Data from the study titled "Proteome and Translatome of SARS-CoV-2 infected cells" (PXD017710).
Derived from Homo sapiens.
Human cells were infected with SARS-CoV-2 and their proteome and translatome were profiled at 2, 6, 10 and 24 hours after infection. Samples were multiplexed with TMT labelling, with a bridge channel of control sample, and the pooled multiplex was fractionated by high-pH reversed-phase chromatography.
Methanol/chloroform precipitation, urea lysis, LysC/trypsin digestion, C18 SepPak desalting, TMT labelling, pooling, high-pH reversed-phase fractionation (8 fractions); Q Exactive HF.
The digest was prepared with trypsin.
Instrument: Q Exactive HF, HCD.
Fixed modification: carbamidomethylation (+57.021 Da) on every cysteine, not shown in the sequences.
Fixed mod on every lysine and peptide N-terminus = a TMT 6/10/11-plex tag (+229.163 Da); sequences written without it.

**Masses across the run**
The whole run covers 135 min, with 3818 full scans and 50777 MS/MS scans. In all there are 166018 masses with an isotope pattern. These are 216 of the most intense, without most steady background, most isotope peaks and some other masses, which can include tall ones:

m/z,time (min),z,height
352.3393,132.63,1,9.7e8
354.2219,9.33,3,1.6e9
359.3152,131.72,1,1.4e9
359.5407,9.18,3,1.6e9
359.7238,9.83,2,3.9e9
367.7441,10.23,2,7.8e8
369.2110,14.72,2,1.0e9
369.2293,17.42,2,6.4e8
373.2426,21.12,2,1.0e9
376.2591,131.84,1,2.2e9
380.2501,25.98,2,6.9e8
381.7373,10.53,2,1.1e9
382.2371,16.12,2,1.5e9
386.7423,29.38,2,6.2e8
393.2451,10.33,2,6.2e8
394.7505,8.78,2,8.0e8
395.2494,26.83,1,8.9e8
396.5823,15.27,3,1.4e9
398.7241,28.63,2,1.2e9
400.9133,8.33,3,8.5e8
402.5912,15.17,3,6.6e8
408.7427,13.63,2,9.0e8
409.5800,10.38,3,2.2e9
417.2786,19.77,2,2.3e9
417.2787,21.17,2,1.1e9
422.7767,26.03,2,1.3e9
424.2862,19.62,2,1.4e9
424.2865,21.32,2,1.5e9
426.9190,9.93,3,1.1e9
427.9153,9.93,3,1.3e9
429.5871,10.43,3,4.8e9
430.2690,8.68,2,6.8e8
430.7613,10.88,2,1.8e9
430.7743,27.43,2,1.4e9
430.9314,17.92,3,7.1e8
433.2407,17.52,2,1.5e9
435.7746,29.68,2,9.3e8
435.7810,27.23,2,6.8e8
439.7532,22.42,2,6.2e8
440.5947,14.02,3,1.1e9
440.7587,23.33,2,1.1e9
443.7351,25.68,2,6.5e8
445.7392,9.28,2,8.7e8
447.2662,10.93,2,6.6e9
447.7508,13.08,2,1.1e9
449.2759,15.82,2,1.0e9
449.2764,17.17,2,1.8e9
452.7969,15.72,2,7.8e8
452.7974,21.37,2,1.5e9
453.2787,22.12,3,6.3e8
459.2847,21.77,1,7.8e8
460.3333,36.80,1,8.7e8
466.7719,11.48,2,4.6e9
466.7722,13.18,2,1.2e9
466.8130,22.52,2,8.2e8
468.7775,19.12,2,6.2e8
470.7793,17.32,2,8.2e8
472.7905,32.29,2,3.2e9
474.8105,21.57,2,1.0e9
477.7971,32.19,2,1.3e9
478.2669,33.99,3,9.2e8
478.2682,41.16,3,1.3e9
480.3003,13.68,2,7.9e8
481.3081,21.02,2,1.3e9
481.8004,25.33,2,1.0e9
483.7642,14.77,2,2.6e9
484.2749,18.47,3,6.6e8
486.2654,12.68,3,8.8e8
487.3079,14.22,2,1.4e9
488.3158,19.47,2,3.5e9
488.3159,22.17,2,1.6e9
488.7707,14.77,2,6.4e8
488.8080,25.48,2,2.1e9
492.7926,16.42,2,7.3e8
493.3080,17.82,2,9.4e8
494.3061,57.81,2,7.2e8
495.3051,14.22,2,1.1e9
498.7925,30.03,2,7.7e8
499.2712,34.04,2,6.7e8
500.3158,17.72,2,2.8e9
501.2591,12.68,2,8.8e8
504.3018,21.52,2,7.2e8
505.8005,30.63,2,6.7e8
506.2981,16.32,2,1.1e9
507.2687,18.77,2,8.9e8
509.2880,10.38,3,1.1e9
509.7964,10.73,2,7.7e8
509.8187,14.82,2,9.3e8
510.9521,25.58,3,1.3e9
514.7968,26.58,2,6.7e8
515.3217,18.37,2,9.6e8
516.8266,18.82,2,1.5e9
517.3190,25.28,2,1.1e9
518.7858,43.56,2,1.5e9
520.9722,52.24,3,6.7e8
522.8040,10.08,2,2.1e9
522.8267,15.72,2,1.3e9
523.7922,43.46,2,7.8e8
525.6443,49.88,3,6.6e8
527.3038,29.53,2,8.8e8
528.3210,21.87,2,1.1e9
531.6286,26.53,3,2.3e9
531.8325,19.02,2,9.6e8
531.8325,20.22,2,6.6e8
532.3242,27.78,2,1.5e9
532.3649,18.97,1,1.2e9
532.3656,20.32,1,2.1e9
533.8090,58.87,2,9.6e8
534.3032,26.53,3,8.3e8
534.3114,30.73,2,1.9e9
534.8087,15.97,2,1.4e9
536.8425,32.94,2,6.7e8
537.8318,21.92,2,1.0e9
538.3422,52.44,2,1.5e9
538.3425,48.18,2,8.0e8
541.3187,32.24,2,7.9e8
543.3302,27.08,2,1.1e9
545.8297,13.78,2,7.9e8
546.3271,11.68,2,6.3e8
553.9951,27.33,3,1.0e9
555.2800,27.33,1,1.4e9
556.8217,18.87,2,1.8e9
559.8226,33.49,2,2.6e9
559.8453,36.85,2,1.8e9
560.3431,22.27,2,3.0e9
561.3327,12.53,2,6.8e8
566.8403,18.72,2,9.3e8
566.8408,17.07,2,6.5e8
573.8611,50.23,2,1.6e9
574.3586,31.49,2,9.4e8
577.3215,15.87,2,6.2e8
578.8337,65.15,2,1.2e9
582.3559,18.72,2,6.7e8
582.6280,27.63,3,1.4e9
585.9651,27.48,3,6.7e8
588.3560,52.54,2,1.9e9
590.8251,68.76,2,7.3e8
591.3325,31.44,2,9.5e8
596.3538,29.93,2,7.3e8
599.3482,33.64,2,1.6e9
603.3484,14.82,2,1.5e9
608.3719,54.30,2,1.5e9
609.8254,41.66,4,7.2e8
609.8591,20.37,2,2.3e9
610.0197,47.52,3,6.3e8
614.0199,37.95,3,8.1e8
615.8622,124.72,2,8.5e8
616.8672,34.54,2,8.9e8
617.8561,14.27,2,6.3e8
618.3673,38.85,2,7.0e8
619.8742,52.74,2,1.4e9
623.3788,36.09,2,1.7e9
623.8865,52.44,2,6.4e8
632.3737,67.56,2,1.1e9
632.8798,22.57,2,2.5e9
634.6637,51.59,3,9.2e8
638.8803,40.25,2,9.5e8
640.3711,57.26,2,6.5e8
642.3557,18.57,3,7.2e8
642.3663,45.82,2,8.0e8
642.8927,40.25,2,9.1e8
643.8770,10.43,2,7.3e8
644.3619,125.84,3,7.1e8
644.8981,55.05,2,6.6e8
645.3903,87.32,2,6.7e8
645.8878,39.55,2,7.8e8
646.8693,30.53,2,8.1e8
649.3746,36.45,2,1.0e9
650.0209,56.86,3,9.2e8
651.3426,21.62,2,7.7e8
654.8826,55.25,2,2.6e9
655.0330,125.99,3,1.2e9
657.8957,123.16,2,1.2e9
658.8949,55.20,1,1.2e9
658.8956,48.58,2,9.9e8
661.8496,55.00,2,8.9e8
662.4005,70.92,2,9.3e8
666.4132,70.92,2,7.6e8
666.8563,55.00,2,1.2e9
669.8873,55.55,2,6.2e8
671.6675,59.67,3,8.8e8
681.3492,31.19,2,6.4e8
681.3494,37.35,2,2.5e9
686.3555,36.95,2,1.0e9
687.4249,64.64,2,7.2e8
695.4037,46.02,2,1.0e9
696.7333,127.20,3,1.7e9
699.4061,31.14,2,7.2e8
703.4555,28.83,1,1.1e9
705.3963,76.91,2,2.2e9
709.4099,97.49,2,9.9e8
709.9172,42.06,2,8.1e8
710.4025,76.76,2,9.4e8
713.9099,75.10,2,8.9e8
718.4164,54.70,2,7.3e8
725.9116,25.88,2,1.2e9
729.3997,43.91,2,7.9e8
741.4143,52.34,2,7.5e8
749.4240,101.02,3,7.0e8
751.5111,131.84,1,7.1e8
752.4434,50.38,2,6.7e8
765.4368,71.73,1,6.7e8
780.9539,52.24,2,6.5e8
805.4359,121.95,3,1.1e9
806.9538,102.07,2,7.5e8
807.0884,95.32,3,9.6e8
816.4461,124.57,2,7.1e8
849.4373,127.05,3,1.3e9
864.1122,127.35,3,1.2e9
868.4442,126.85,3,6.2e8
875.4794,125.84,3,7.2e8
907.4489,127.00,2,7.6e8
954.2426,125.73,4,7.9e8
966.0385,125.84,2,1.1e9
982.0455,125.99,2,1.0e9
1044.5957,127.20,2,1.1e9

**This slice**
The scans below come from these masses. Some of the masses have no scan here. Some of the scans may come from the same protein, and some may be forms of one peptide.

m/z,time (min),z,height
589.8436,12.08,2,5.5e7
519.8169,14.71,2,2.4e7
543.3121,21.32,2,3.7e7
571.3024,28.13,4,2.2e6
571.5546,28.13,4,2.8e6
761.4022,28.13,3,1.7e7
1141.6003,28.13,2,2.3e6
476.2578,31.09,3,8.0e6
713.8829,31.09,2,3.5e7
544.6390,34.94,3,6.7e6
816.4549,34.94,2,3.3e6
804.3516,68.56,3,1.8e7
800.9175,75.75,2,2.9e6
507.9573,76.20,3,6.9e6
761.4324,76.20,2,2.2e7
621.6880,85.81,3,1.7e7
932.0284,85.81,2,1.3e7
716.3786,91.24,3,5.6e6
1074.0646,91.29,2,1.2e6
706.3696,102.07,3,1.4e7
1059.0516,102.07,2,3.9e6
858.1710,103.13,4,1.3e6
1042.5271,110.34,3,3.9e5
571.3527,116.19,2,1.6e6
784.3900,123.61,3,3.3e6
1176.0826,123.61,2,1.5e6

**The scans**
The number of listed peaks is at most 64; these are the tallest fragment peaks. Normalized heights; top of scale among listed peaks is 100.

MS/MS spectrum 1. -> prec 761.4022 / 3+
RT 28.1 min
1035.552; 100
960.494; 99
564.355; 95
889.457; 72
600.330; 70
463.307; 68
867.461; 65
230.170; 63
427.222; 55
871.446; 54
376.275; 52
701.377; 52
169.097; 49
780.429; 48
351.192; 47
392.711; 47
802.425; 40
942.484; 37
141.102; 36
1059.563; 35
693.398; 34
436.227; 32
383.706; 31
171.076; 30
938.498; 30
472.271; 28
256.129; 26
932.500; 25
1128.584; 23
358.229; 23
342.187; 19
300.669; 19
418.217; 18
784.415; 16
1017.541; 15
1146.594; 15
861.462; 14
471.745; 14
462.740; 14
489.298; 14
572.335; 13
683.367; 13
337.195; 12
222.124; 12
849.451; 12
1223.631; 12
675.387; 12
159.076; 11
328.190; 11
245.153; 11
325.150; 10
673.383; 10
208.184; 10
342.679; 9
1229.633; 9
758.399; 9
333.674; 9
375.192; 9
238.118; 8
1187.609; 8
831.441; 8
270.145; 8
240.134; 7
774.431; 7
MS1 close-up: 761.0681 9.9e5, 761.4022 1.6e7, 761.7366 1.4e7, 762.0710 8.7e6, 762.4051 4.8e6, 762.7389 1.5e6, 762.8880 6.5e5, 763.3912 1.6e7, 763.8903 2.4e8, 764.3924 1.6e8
Putative peptide: QNQTTSAVSTPASSETSK, probability 99%
Fragment annotation: {"y1": 376.275, "y2": 463.307, "y3": 564.355, "y4": 693.398, "y5": 780.429, "y6": 867.461, "y7": 938.498, "y8": 1035.552, "y10": 1223.631, "b1": 358.229, "b2": 472.271, "b3": 600.330, "b4": 701.377, "b5": 802.425, "b6": 889.457, "b7": 960.494, "b8": 1059.563, "b9": 1146.594, "y4-H2O": 675.387, "y6-H2O": 849.451, "y8-H2O": 1017.541, "b4-H2O": 683.367, "b5-H2O": 784.415, "b6-H2O": 871.446, "b7-H2O": 942.484, "b9-H2O": 1128.584, "b10-H2O": 1229.633, "a3": 572.335, "a4": 673.383, "a5": 774.431, "a6": 861.462, "a7": 932.500, "internal PA-CO": 141.102, "internal SA": 159.076, "internal PA": 169.097, "internal PAS-H2O": 238.118, "internal PAS": 256.129, "internal TPA": 270.145, "whole tag": 230.170}

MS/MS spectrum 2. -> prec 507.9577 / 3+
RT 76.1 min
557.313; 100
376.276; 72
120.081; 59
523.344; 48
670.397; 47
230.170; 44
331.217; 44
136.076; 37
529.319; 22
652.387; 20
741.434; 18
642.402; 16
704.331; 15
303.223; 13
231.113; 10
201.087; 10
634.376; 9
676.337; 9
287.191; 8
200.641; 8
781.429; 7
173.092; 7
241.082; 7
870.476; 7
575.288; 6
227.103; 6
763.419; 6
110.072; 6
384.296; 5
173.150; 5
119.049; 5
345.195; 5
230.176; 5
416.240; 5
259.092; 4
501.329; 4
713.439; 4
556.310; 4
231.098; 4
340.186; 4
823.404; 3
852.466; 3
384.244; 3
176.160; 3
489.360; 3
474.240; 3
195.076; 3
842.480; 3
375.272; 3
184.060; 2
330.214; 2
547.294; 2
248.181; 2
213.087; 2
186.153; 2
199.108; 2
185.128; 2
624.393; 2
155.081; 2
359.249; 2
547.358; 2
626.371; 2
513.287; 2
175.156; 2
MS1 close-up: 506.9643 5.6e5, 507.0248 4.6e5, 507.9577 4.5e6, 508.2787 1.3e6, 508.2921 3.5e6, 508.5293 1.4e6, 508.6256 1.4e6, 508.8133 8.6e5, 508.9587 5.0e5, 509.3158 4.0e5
Putative peptide: TPELAEEFK, probability 99%
Fragment annotation: {"y1": 376.276, "y2": 523.344, "y3": 652.387, "y4": 781.429, "y5": 852.466, "b1": 331.217, "b3": 557.313, "b4": 670.397, "b5": 741.434, "b6": 870.476, "y1-NH3": 359.249, "y3-H2O": 634.376, "y4-H2O": 763.419, "a1": 303.223, "a3": 529.319, "a4": 642.402, "a5": 713.439, "a6": 842.480, "internal AE-CO": 173.092, "internal LA": 185.128, "internal PE-CO": 199.108, "internal AE": 201.087, "internal PE": 227.103, "internal EE-CO": 231.098, "internal EE-H2O": 241.082, "internal EE": 259.092, "internal PEL": 340.186, "Imm-F": 120.081, "whole tag": 230.170}

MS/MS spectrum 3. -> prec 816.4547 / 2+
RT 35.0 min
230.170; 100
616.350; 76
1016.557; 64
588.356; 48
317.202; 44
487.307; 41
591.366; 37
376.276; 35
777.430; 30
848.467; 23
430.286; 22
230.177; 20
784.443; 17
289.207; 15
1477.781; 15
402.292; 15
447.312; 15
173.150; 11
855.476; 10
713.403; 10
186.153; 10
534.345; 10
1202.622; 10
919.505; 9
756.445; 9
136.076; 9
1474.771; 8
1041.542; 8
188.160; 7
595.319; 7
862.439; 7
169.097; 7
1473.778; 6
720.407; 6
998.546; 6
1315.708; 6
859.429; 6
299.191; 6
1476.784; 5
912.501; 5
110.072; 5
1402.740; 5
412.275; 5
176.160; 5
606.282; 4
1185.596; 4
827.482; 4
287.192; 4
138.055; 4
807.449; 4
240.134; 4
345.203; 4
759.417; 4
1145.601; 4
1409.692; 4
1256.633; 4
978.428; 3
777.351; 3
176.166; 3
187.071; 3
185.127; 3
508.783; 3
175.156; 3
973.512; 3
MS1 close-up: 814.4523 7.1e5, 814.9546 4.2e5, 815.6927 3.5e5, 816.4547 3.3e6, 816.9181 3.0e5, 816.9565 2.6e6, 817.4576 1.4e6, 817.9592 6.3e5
Putative peptide: SLGEPAAGEGSAK, probability 99%
Fragment annotation: {"y1": 376.276, "y2": 447.312, "y3": 534.345, "y4": 591.366, "y5": 720.407, "y6": 777.430, "y7": 848.467, "y8": 919.505, "y9": 1016.557, "y9(2+)": 508.783, "y10": 1145.601, "y11": 1202.622, "y12": 1315.708, "b1": 317.202, "b2": 430.286, "b3": 487.307, "b4": 616.350, "b5": 713.403, "b6": 784.443, "b7": 855.476, "b8": 912.501, "b9": 1041.542, "b11": 1185.596, "b12": 1256.633, "y6-H2O": 759.417, "y9-H2O": 998.546, "b2-H2O": 412.275, "a1": 289.207, "a2": 402.292, "a4": 588.356, "a6": 756.445, "a7": 827.482, "p-H2O(2+)": 807.449, "internal PA": 169.097, "internal GE": 187.071, "internal PAA": 240.134, "whole tag": 230.170}

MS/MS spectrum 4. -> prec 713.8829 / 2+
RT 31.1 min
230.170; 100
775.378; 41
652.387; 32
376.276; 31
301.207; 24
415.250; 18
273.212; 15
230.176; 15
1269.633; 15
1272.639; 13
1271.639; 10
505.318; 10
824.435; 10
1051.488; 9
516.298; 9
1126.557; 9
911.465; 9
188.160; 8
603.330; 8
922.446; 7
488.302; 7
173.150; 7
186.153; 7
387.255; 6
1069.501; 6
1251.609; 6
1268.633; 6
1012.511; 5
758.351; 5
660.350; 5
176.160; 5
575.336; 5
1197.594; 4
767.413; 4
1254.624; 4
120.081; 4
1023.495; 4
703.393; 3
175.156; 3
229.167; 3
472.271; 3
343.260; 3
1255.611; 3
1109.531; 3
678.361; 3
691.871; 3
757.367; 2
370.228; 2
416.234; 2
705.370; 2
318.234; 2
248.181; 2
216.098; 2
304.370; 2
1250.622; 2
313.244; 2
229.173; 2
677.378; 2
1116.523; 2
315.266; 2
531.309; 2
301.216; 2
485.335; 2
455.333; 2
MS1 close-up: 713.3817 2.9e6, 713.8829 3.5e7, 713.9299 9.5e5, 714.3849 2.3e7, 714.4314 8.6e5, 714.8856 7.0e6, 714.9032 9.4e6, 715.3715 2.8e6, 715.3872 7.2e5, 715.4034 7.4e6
Putative peptide: ANTSGDFEK, probability 99%
Fragment annotation: {"y1": 376.276, "y2": 505.318, "y3": 652.387, "y4": 767.413, "y5": 824.435, "y6": 911.465, "y7": 1012.511, "y8": 1126.557, "b1": 301.207, "b2": 415.250, "b3": 516.298, "b4": 603.330, "b5": 660.350, "b6": 775.378, "b7": 922.446, "b8": 1051.488, "y8-NH3": 1109.531, "b6-H2O": 757.367, "b6-NH3": 758.351, "a1": 273.212, "a2": 387.255, "a3": 488.302, "a4": 575.336, "a8": 1023.495, "p-NH3(2+)": 705.370, "internal NT": 216.098, "Imm-F": 120.081, "whole tag": 230.170}

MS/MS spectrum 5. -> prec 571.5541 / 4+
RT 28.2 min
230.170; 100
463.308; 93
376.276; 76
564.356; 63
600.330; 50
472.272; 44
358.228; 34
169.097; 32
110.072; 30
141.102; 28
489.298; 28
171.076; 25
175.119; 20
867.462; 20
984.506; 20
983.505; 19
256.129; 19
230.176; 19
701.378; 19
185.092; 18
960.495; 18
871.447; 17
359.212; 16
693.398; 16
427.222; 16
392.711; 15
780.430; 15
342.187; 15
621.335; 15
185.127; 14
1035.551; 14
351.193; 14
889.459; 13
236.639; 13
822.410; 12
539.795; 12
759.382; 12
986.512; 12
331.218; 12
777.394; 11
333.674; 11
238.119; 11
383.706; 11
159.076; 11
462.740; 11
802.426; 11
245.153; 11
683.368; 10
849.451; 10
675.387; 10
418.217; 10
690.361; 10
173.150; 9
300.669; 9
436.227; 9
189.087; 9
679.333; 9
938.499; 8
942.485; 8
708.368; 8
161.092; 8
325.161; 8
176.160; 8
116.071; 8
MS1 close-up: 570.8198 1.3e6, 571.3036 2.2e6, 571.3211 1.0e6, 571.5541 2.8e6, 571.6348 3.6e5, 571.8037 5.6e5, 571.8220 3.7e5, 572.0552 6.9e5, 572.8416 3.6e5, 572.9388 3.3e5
Putative peptide: QNQTTSAVSTPASSETSK isolated at M+1, probability 99%
Fragment annotation: {"y1": 376.276, "y2": 463.308, "y3": 564.356, "y4": 693.398, "y5": 780.430, "y6": 867.462, "y7": 938.499, "y8": 1035.551, "b1": 358.228, "b2": 472.272, "b3": 600.330, "b4": 701.378, "b5": 802.426, "b6": 889.459, "b7": 960.495, "y4-H2O": 675.387, "y6-H2O": 849.451, "b4-H2O": 683.368, "b6-H2O": 871.447, "b7-H2O": 942.485, "internal PA-CO": 141.102, "internal SA": 159.076, "internal TS-CO": 161.092, "internal PA": 169.097, "internal TS-H2O": 171.076, "internal TS": 189.087, "internal PAS-H2O": 238.119, "internal PAS": 256.129, "whole tag": 230.170}

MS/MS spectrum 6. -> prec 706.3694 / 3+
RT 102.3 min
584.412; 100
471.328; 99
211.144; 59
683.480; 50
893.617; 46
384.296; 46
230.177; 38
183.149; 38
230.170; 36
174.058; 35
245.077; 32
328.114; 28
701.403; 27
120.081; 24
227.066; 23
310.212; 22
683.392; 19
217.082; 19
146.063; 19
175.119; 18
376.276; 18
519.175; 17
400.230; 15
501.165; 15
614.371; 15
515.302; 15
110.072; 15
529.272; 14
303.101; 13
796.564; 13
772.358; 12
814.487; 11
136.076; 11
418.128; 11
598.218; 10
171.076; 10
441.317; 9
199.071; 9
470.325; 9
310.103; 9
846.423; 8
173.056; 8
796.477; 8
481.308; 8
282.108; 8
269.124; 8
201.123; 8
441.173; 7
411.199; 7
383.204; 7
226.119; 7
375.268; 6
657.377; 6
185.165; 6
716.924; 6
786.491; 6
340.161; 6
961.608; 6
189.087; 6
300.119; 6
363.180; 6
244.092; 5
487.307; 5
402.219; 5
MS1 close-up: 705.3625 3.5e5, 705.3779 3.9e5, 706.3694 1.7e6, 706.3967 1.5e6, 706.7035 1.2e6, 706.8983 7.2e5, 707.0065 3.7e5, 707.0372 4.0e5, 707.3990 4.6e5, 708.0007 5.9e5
Putative peptide: DGLVSLLTTSEGADEPQR, probability 90%
Fragment annotation: {"y1": 175.119, "y3": 400.230, "y4": 529.272, "y7": 772.358, "b2": 402.219, "b3": 515.302, "b4": 614.371, "b5": 701.403, "b6": 814.487, "y3-NH3": 383.204, "b5-H2O": 683.392, "b6-H2O": 796.477, "a3": 487.307, "a6": 786.491, "whole tag": 230.170}

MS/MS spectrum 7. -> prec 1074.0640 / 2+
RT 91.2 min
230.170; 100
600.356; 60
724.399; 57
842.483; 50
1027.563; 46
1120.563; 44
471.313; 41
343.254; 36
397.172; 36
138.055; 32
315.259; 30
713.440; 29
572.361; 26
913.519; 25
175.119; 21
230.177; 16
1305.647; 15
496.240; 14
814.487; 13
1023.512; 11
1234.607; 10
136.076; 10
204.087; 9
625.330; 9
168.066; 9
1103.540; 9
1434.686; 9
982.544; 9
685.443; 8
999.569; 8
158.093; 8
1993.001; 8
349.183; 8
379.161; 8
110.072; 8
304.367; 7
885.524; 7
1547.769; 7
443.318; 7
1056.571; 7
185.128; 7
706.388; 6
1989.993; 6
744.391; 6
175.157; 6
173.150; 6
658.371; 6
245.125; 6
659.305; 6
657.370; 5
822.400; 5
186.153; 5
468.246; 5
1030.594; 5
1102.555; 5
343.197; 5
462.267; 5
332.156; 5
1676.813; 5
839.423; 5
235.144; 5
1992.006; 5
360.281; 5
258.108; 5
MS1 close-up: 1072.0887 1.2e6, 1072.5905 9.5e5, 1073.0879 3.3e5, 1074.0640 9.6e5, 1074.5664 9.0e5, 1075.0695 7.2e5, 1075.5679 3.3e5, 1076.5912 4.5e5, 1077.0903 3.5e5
Putative peptide: LQELEANPPSDVYLSSR, probability 99%
Fragment annotation: {"y1": 175.119, "y3": 349.183, "y4": 462.267, "y5": 625.330, "y6": 724.399, "y7": 839.423, "y9": 1023.512, "y10": 1120.563, "y11": 1234.607, "y12": 1305.647, "y13": 1434.686, "y14": 1547.769, "y15": 1676.813, "b1": 343.254, "b2": 471.313, "b3": 600.356, "b4": 713.440, "b5": 842.483, "b6": 913.519, "b7": 1027.563, "y1-NH3": 158.093, "y2-NH3": 245.125, "y3-NH3": 332.156, "y6-H2O": 706.388, "y7-NH3": 822.400, "y10-H2O": 1102.555, "y10-NH3": 1103.540, "a1": 315.259, "a2": 443.318, "a3": 572.361, "a4": 685.443, "a5": 814.487, "a6": 885.524, "a7": 999.569, "internal QE": 258.108, "internal PPSD": 397.172, "internal PPSDV": 496.240, "internal PPSDVY": 659.305, "Imm-Y": 136.076, "whole tag": 230.170}

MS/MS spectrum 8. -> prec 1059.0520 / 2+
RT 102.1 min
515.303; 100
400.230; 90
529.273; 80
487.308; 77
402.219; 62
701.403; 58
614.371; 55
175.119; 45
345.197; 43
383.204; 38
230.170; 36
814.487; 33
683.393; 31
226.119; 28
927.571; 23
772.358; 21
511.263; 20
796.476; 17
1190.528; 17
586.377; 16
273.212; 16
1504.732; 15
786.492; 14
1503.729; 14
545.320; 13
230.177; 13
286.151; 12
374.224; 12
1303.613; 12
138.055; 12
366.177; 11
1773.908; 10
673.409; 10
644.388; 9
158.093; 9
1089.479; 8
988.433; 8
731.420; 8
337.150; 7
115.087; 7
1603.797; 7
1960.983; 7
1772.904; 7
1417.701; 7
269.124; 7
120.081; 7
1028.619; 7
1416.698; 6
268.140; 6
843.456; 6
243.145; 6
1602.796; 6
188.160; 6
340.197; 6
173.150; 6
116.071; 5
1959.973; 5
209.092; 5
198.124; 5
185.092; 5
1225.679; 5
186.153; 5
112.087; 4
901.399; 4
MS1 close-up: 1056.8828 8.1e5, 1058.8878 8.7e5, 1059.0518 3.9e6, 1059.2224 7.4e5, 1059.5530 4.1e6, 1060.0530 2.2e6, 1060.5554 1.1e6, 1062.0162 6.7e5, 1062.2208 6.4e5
Same neutral mass as scan 6, in a different charge state and at about the same time. The peaks in common include that scan's b3, b4, b5, b6, y1, y3, y4 and y7.
Putative peptide: DGLVSLLTTSEGADEPQR, probability 99%
Fragment annotation: {"y1": 175.119, "y3": 400.230, "y4": 529.273, "y7": 772.358, "y8": 901.399, "y9": 988.433, "y10": 1089.479, "y11": 1190.528, "y12": 1303.613, "y13": 1416.698, "y14": 1503.729, "y15": 1602.796, "y17": 1772.904, "b1": 345.197, "b2": 402.219, "b3": 515.303, "b4": 614.371, "b5": 701.403, "b6": 814.487, "b7": 927.571, "b8": 1028.619, "y1-NH3": 158.093, "y2-NH3": 286.151, "y3-NH3": 383.204, "y4-H2O": 511.263, "b5-H2O": 683.393, "b6-H2O": 796.476, "a2": 374.224, "a3": 487.308, "a4": 586.377, "a5": 673.409, "a6": 786.492, "internal PQ-CO": 198.124, "internal PQ": 226.119, "Imm-R-NH3": 112.087, "whole tag": 230.170, "y13 isotope": 1417.701, "y14 isotope": 1504.732, "y15 isotope": 1603.797, "y17 isotope": 1773.908}

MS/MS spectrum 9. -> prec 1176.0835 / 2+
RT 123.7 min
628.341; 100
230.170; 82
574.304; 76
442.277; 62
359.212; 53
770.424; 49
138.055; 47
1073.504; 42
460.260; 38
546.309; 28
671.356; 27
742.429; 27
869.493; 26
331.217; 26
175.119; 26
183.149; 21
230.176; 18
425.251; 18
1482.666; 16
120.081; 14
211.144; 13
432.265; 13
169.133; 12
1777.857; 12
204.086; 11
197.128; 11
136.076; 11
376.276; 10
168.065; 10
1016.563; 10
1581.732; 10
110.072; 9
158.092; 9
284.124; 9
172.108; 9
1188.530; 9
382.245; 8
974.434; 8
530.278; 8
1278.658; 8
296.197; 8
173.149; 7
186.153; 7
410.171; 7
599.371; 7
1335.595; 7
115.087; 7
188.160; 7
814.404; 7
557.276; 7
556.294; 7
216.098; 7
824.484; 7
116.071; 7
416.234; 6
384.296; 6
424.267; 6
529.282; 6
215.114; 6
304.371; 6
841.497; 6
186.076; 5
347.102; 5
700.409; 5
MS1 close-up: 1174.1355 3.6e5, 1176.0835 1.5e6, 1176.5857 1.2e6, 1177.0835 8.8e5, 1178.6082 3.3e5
Putative peptide: ETNPVVFFDVCADGEPLGR, probability 99%
Fragment annotation: {"y1": 175.119, "y4": 442.277, "y6": 628.341, "y8": 814.404, "y9": 974.434, "y10": 1073.504, "y11": 1188.530, "y12": 1335.595, "y13": 1482.666, "y14": 1581.732, "y16": 1777.857, "b1": 359.212, "b2": 460.260, "b3": 574.304, "b4": 671.356, "b5": 770.424, "b6": 869.493, "b7": 1016.563, "b9": 1278.658, "y1-NH3": 158.092, "y2-NH3": 215.114, "y4-H2O": 424.267, "y4-NH3": 425.251, "b3-H2O": 556.294, "b3-NH3": 557.276, "a1": 331.217, "a2": 432.265, "a3": 546.309, "a5": 742.429, "a6": 841.497, "internal PV-CO": 169.133, "internal PL-CO": 183.149, "internal PV": 197.128, "internal PL": 211.144, "internal TN": 216.098, "internal GEP": 284.124, "internal PVV": 296.197, "internal CAD": 347.102, "internal FFD": 410.171, "Imm-F": 120.081, "whole tag": 230.170}

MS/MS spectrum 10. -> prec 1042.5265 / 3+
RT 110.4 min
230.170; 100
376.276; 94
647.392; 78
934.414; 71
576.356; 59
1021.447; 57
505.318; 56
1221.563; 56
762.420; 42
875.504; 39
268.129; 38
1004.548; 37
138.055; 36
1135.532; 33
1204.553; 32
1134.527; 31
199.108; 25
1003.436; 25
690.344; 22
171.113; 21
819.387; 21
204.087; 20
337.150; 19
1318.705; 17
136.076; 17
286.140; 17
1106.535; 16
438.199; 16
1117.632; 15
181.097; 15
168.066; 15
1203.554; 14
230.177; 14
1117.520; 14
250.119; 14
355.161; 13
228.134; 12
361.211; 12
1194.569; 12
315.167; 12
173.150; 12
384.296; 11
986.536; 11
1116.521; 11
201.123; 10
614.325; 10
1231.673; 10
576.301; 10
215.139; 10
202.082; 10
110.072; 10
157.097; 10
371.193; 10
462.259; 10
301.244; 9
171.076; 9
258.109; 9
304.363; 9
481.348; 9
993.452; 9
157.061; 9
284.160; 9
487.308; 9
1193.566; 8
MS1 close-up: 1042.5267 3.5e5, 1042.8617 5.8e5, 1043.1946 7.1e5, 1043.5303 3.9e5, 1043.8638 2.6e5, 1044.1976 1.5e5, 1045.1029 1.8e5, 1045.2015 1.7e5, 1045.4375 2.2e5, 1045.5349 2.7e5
Putative peptide: MTNNEDSLSPTSSTLSNLELDAAEK, probability 99%
Fragment annotation: {"y1": 376.276, "y2": 505.318, "y3": 576.356, "y4": 647.392, "y5": 762.420, "y6": 875.504, "y7": 1004.548, "y8": 1117.632, "y9": 1231.673, "y10": 1318.705, "b1": 361.211, "b2": 462.259, "b3": 576.301, "b4": 690.344, "b5": 819.387, "b6": 934.414, "b7": 1021.447, "b8": 1134.527, "b9": 1221.563, "y2-H2O": 487.308, "y7-H2O": 986.536, "b7-H2O": 1003.436, "b8-H2O": 1116.521, "b9-H2O": 1203.554, "a7": 993.452, "a8": 1106.535, "a9": 1193.566, "internal PT-CO": 171.113, "internal PT-H2O": 181.097, "internal PT": 199.108, "internal SL": 201.123, "internal SN": 202.082, "internal TL": 215.139, "internal NL": 228.134, "internal DAA": 258.109, "internal SPT-H2O": 268.129, "internal SPT": 286.140, "internal LSN": 315.167, "internal LDAA": 371.193, "whole tag": 230.170, "b8-H2O isotope": 1117.520, "b8 isotope": 1135.532, "a9 isotope": 1194.569}

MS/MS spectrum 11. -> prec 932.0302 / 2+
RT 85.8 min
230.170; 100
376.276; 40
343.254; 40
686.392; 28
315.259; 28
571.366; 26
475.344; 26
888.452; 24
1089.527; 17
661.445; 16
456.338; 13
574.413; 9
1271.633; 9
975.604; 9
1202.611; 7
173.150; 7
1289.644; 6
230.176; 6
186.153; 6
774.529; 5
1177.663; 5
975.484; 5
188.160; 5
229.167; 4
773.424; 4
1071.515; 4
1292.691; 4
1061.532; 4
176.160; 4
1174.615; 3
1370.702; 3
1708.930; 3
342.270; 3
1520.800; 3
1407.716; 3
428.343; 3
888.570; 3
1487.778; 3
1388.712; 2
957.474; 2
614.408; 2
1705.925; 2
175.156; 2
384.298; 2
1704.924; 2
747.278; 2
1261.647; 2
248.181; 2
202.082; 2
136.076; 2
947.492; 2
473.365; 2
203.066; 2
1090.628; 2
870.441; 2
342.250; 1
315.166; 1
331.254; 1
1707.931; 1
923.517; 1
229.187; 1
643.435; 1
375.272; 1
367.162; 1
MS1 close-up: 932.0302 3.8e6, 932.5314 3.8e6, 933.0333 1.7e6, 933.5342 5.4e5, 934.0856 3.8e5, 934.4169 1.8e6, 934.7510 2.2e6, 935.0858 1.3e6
Putative peptide: IIDDSDSNLSVVK, probability 50%; or ILDDSDSNLSVVK, probability 50%
I/L variants: identical fragment masses.
Fragment annotation (best match): {"y1": 376.276, "y2": 475.344, "y3": 574.413, "y4": 661.445, "y5": 774.529, "y6": 888.570, "y7": 975.604, "y8": 1090.628, "y9": 1177.663, "y10": 1292.691, "y11": 1407.716, "y12": 1520.800, "b1": 343.254, "b2": 456.338, "b3": 571.366, "b4": 686.392, "b5": 773.424, "b6": 888.452, "b7": 975.484, "b8": 1089.527, "b9": 1202.611, "b10": 1289.644, "b11": 1388.712, "b12": 1487.778, "y4-H2O": 643.435, "b6-H2O": 870.441, "b7-H2O": 957.474, "b8-H2O": 1071.515, "b10-H2O": 1271.633, "b11-H2O": 1370.702, "a1": 315.259, "a2": 428.343, "a7": 947.492, "a8": 1061.532, "a9": 1174.615, "a10": 1261.647, "p-NH3(2+)": 923.517, "internal SN": 202.082, "internal DS": 203.066, "internal SNL": 315.166, "whole tag": 230.170}

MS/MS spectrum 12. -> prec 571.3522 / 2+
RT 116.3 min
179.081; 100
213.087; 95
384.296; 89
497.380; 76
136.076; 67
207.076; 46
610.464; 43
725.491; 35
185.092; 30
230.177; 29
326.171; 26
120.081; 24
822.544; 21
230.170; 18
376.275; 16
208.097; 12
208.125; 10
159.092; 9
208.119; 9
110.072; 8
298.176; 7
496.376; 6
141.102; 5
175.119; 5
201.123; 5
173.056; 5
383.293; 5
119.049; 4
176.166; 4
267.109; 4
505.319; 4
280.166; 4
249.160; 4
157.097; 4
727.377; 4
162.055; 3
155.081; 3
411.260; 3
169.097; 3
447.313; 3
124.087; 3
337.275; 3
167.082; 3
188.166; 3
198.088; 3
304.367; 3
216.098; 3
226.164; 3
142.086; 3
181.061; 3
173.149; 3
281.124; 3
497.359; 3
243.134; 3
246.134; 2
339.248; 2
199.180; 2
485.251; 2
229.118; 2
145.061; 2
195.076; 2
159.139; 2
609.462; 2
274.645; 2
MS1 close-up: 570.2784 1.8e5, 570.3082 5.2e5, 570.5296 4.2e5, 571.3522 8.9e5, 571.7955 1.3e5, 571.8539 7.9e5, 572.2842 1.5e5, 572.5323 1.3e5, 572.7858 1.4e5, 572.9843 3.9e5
Putative peptide: not identified

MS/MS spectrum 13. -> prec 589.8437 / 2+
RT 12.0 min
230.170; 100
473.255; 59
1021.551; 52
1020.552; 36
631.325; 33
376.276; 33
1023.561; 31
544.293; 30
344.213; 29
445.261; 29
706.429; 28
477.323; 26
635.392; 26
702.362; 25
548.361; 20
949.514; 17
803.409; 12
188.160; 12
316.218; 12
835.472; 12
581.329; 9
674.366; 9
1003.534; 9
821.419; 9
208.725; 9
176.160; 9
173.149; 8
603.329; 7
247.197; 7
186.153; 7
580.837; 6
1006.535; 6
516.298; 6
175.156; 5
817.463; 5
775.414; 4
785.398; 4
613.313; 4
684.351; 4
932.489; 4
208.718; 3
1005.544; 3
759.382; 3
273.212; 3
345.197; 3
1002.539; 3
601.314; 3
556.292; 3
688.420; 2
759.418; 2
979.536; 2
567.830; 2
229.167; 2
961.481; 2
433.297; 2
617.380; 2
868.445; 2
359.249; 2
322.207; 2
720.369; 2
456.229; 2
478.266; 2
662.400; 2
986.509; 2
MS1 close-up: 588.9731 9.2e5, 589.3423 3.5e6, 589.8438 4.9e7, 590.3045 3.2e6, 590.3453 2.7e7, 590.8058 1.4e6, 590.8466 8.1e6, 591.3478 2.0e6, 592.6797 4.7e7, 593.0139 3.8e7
Putative peptide: NEASATK, probability 99%
Fragment annotation: {"y1": 376.276, "y2": 477.323, "y3": 548.361, "y4": 635.392, "y5": 706.429, "y6": 835.472, "b1": 344.213, "b2": 473.255, "b3": 544.293, "b4": 631.325, "b5": 702.362, "b6": 803.409, "y1-NH3": 359.249, "y4-H2O": 617.380, "y5-H2O": 688.420, "y6-H2O": 817.463, "b2-NH3": 456.229, "b4-H2O": 613.313, "b5-H2O": 684.351, "b6-H2O": 785.398, "a1": 316.218, "a2": 445.261, "a3": 516.298, "a4": 603.329, "a5": 674.366, "a6": 775.414, "p-H2O(2+)": 580.837, "p-NH3(2+)": 581.329, "whole tag": 230.170}

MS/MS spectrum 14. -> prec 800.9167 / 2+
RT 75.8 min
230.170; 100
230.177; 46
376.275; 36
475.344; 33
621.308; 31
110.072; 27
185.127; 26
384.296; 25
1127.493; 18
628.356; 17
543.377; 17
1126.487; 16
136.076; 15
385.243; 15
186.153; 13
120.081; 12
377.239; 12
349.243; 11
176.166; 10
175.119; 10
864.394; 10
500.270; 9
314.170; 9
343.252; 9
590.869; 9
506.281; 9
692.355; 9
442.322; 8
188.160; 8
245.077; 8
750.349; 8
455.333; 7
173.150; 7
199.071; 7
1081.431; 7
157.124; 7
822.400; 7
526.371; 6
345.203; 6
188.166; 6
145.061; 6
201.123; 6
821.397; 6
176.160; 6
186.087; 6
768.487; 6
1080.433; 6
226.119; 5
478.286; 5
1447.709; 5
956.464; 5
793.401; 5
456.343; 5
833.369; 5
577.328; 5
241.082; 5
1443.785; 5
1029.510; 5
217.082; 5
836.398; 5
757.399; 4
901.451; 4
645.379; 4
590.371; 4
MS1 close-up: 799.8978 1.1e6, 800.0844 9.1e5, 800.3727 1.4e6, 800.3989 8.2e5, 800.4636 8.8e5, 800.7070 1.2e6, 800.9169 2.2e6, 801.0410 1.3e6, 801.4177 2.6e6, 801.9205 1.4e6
Putative peptide: FEDENFDVK, probability 99%
Fragment annotation: {"y1": 376.275, "y2": 475.344, "y3": 590.371, "b1": 377.239, "b2": 506.281, "b3": 621.308, "b4": 750.349, "b5": 864.394, "b7": 1126.487, "a1": 349.243, "a2": 478.286, "a5": 836.398, "Imm-F": 120.081, "whole tag": 230.170, "b7 isotope": 1127.493}

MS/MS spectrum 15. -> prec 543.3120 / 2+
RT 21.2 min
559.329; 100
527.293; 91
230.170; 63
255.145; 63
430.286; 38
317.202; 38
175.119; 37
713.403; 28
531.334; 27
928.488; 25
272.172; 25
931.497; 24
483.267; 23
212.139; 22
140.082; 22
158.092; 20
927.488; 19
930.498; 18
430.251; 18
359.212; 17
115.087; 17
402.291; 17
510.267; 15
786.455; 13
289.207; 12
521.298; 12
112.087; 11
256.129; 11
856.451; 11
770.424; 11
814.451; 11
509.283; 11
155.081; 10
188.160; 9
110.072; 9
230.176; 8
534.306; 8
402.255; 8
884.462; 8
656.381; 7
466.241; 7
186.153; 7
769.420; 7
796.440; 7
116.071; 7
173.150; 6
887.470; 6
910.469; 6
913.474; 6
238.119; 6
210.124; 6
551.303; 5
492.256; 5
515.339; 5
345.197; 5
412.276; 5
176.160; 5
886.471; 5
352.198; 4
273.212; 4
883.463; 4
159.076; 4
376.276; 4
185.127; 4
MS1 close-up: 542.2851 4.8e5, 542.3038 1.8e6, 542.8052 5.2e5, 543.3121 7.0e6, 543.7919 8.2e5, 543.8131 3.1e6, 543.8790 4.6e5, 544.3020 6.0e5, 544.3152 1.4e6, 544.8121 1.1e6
Putative peptide: SLEPGTPR, probability 99%
Fragment annotation: {"y1": 175.119, "y2": 272.172, "y5": 527.293, "y7": 769.420, "b1": 317.202, "b2": 430.286, "b3": 559.329, "b4": 656.381, "b5": 713.403, "b6": 814.451, "y1-NH3": 158.092, "y2-NH3": 255.145, "y5-H2O": 509.283, "y5-NH3": 510.267, "b2-H2O": 412.276, "b6-H2O": 796.440, "a1": 289.207, "a2": 402.291, "a3": 531.334, "a6": 786.455, "p-H2O(2+)": 534.306, "internal PG": 155.081, "internal GT": 159.076, "internal PGT-H2O": 238.119, "internal PGT": 256.129, "Imm-R-NH3": 112.087, "whole tag": 230.170}

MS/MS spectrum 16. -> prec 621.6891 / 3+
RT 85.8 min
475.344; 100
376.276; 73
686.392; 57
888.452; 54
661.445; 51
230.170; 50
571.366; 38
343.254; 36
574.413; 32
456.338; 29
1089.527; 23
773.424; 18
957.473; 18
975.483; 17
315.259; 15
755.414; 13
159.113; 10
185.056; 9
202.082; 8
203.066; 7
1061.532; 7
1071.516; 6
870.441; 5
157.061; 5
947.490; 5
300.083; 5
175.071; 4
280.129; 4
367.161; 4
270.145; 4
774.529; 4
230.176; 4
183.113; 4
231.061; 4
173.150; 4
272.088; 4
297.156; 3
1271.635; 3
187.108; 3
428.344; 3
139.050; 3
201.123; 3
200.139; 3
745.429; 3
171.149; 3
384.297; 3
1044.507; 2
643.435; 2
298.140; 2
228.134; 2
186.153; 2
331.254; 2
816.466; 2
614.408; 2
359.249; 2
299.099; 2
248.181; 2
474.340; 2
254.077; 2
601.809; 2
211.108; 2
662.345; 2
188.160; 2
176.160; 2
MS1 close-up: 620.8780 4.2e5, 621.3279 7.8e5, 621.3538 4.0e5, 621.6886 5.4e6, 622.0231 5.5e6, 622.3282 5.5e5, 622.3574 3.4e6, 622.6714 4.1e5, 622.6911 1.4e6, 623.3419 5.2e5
Putative peptide: IIDDSDSNLSVVK, probability 50%; or ILDDSDSNLSVVK, probability 50%
I/L variants: identical fragment masses.
Fragment annotation (best match): {"y1": 376.276, "y2": 475.344, "y3": 574.413, "y4": 661.445, "y5": 774.529, "b1": 343.254, "b2": 456.338, "b3": 571.366, "b4": 686.392, "b5": 773.424, "b6": 888.452, "b7": 975.483, "b8": 1089.527, "y1-NH3": 359.249, "y4-H2O": 643.435, "b5-H2O": 755.414, "b6-H2O": 870.441, "b7-H2O": 957.473, "b8-H2O": 1071.516, "b10-H2O": 1271.635, "a1": 315.259, "a2": 428.344, "a5": 745.429, "a7": 947.490, "a8": 1061.532, "internal SV-CO": 159.113, "internal DS-CO": 175.071, "internal LS-H2O": 183.113, "internal DS-H2O": 185.056, "internal SV": 187.108, "internal NL-CO": 200.139, "internal LS": 201.123, "internal SN": 202.082, "internal DS": 203.066, "internal NL": 228.134, "internal DD": 231.061, "whole tag": 230.170}

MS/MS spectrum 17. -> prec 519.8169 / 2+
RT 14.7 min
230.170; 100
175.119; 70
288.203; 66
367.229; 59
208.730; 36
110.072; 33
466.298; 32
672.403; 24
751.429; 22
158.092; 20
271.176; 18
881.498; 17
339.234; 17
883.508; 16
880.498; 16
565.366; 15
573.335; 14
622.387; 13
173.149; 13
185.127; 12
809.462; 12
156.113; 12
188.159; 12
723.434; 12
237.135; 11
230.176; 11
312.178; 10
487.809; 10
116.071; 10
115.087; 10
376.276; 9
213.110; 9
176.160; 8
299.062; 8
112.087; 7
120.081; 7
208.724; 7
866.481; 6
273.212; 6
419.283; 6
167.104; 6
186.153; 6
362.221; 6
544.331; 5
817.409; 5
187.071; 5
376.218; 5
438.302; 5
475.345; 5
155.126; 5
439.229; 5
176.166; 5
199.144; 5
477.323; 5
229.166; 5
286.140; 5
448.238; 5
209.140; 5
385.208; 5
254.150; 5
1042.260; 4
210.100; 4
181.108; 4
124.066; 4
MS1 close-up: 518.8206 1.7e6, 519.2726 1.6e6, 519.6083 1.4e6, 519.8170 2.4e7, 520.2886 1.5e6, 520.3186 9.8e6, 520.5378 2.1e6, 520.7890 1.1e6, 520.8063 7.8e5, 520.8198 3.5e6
Putative peptide: HVVGEIR, probability 99%
Fragment annotation: {"y1": 175.119, "y2": 288.203, "y5": 573.335, "y6": 672.403, "b1": 367.229, "b2": 466.298, "b3": 565.366, "b4": 622.387, "b5": 751.429, "b5(2+)": 376.218, "y1-NH3": 158.092, "y2-NH3": 271.176, "a1": 339.234, "a2": 438.302, "a5": 723.434, "internal GE": 187.071, "internal VV": 199.144, "internal VGE": 286.140, "internal VVGE": 385.208, "Imm-H": 110.072, "Imm-R-NH3": 112.087, "whole tag": 230.170}

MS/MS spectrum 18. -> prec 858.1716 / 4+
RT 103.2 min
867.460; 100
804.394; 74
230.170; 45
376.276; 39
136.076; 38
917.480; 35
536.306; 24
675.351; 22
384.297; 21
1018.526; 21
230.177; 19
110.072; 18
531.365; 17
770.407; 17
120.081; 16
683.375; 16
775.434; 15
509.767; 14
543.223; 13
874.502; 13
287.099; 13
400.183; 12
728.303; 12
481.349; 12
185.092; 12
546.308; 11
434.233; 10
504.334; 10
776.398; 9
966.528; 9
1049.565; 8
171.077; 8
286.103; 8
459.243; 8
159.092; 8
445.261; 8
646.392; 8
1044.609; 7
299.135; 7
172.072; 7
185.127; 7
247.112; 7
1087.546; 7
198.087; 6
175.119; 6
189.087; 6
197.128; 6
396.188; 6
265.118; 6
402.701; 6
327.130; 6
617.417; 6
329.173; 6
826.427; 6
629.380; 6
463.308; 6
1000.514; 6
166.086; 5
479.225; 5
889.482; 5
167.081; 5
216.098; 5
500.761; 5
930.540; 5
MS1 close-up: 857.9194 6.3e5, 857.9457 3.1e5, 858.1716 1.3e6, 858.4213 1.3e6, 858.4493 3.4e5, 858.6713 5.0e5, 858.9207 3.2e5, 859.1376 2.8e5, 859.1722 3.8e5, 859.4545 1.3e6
Putative peptide: SQTEEITSTTDSVYTGGTEVM(+15.99)VPSFCK isolated at M+1, probability 90%
Fragment annotation: {"y1": 376.276, "y2": 536.306, "y3": 683.375, "y4": 770.407, "y5": 867.460, "y5(2+)": 434.233, "y6": 966.528, "b2": 445.261, "b3": 546.308, "b4": 675.351, "b5": 804.394, "b6": 917.480, "b7": 1018.526, "y7-CH4SO": 1049.565, "b7-H2O": 1000.514, "b8-H2O": 1087.546, "a5": 776.398, "a6": 889.482, "internal PS-H2O": 167.081, "internal TS-H2O": 171.077, "internal PS": 185.092, "internal TS": 189.087, "internal VP": 197.128, "internal TGG-H2O": 198.087, "internal TGG": 216.098, "internal VM(+15.99)": 247.112, "internal YT": 265.118, "Imm-F": 120.081, "Imm-Y": 136.076, "whole tag": 230.170}

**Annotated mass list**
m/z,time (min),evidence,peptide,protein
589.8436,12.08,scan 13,NEASATK,RANBP2
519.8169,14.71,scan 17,HVVGEIR,GALK1
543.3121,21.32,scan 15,SLEPGTPR,GALK1
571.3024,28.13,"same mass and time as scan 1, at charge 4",QNQTTSAVSTPASSETSK,RANBP2
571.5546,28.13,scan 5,QNQTTSAVSTPASSETSK isolated at M+1,RANBP2
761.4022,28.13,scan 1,QNQTTSAVSTPASSETSK,RANBP2
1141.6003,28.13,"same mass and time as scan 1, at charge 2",QNQTTSAVSTPASSETSK,RANBP2
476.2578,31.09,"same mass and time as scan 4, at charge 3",ANTSGDFEK,RANBP2 (or a close relative)
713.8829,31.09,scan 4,ANTSGDFEK,RANBP2 (or a close relative)
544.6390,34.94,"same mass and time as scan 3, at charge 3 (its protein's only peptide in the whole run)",SLGEPAAGEGSAK,RPP25 (rests on one peptide)
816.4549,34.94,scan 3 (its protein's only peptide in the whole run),SLGEPAAGEGSAK,RPP25 (rests on one peptide)
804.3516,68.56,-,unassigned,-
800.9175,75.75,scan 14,FEDENFDVK,RANBP2
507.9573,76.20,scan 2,TPELAEEFK,RANBP2 (or a close relative)
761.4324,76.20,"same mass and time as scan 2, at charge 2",TPELAEEFK,RANBP2 (or a close relative)
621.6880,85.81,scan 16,IIDDSDSNLSVVK (I or L uncertain),RANBP2 (or a close relative)
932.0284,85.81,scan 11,IIDDSDSNLSVVK (I or L uncertain),RANBP2 (or a close relative)
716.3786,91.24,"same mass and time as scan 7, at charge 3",LQELEANPPSDVYLSSR,KDM1A
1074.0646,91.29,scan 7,LQELEANPPSDVYLSSR,KDM1A
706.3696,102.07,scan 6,DGLVSLLTTSEGADEPQR,GALK1
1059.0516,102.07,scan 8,DGLVSLLTTSEGADEPQR,GALK1
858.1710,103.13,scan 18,SQTEEITSTTDSVYTGGTEVM(+15.99)VPSFCK isolated at M+1,RANBP2
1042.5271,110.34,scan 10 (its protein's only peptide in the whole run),MTNNEDSLSPTSSTLSNLELDAAEK,MRTFB (rests on one peptide)
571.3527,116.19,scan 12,unassigned,-
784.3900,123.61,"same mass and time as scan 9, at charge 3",ETNPVVFFDVCADGEPLGR,RANBP2
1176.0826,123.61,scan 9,ETNPVVFFDVCADGEPLGR,RANBP2

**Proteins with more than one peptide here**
- Scans 1, 2, 4, 5, 9, 11, 13, 14, 16 and 18: 8 peptides of E3 SUMO-protein ligase RanBP2 (RANBP2, P49792). These scans cover residues 721-733, 1619-1625, 1635-1652, 1990-1998, 2128-2136, 2766-2792, 3061-3079 and 3143-3151 of its 3224 residues. 3 of the peptides could also come from a close relative.
- Scans 6, 8, 15 and 17: 3 peptides of Galactokinase (GALK1, P51570). These scans cover residues 70-87, 98-105 and 280-286 of its 392 residues.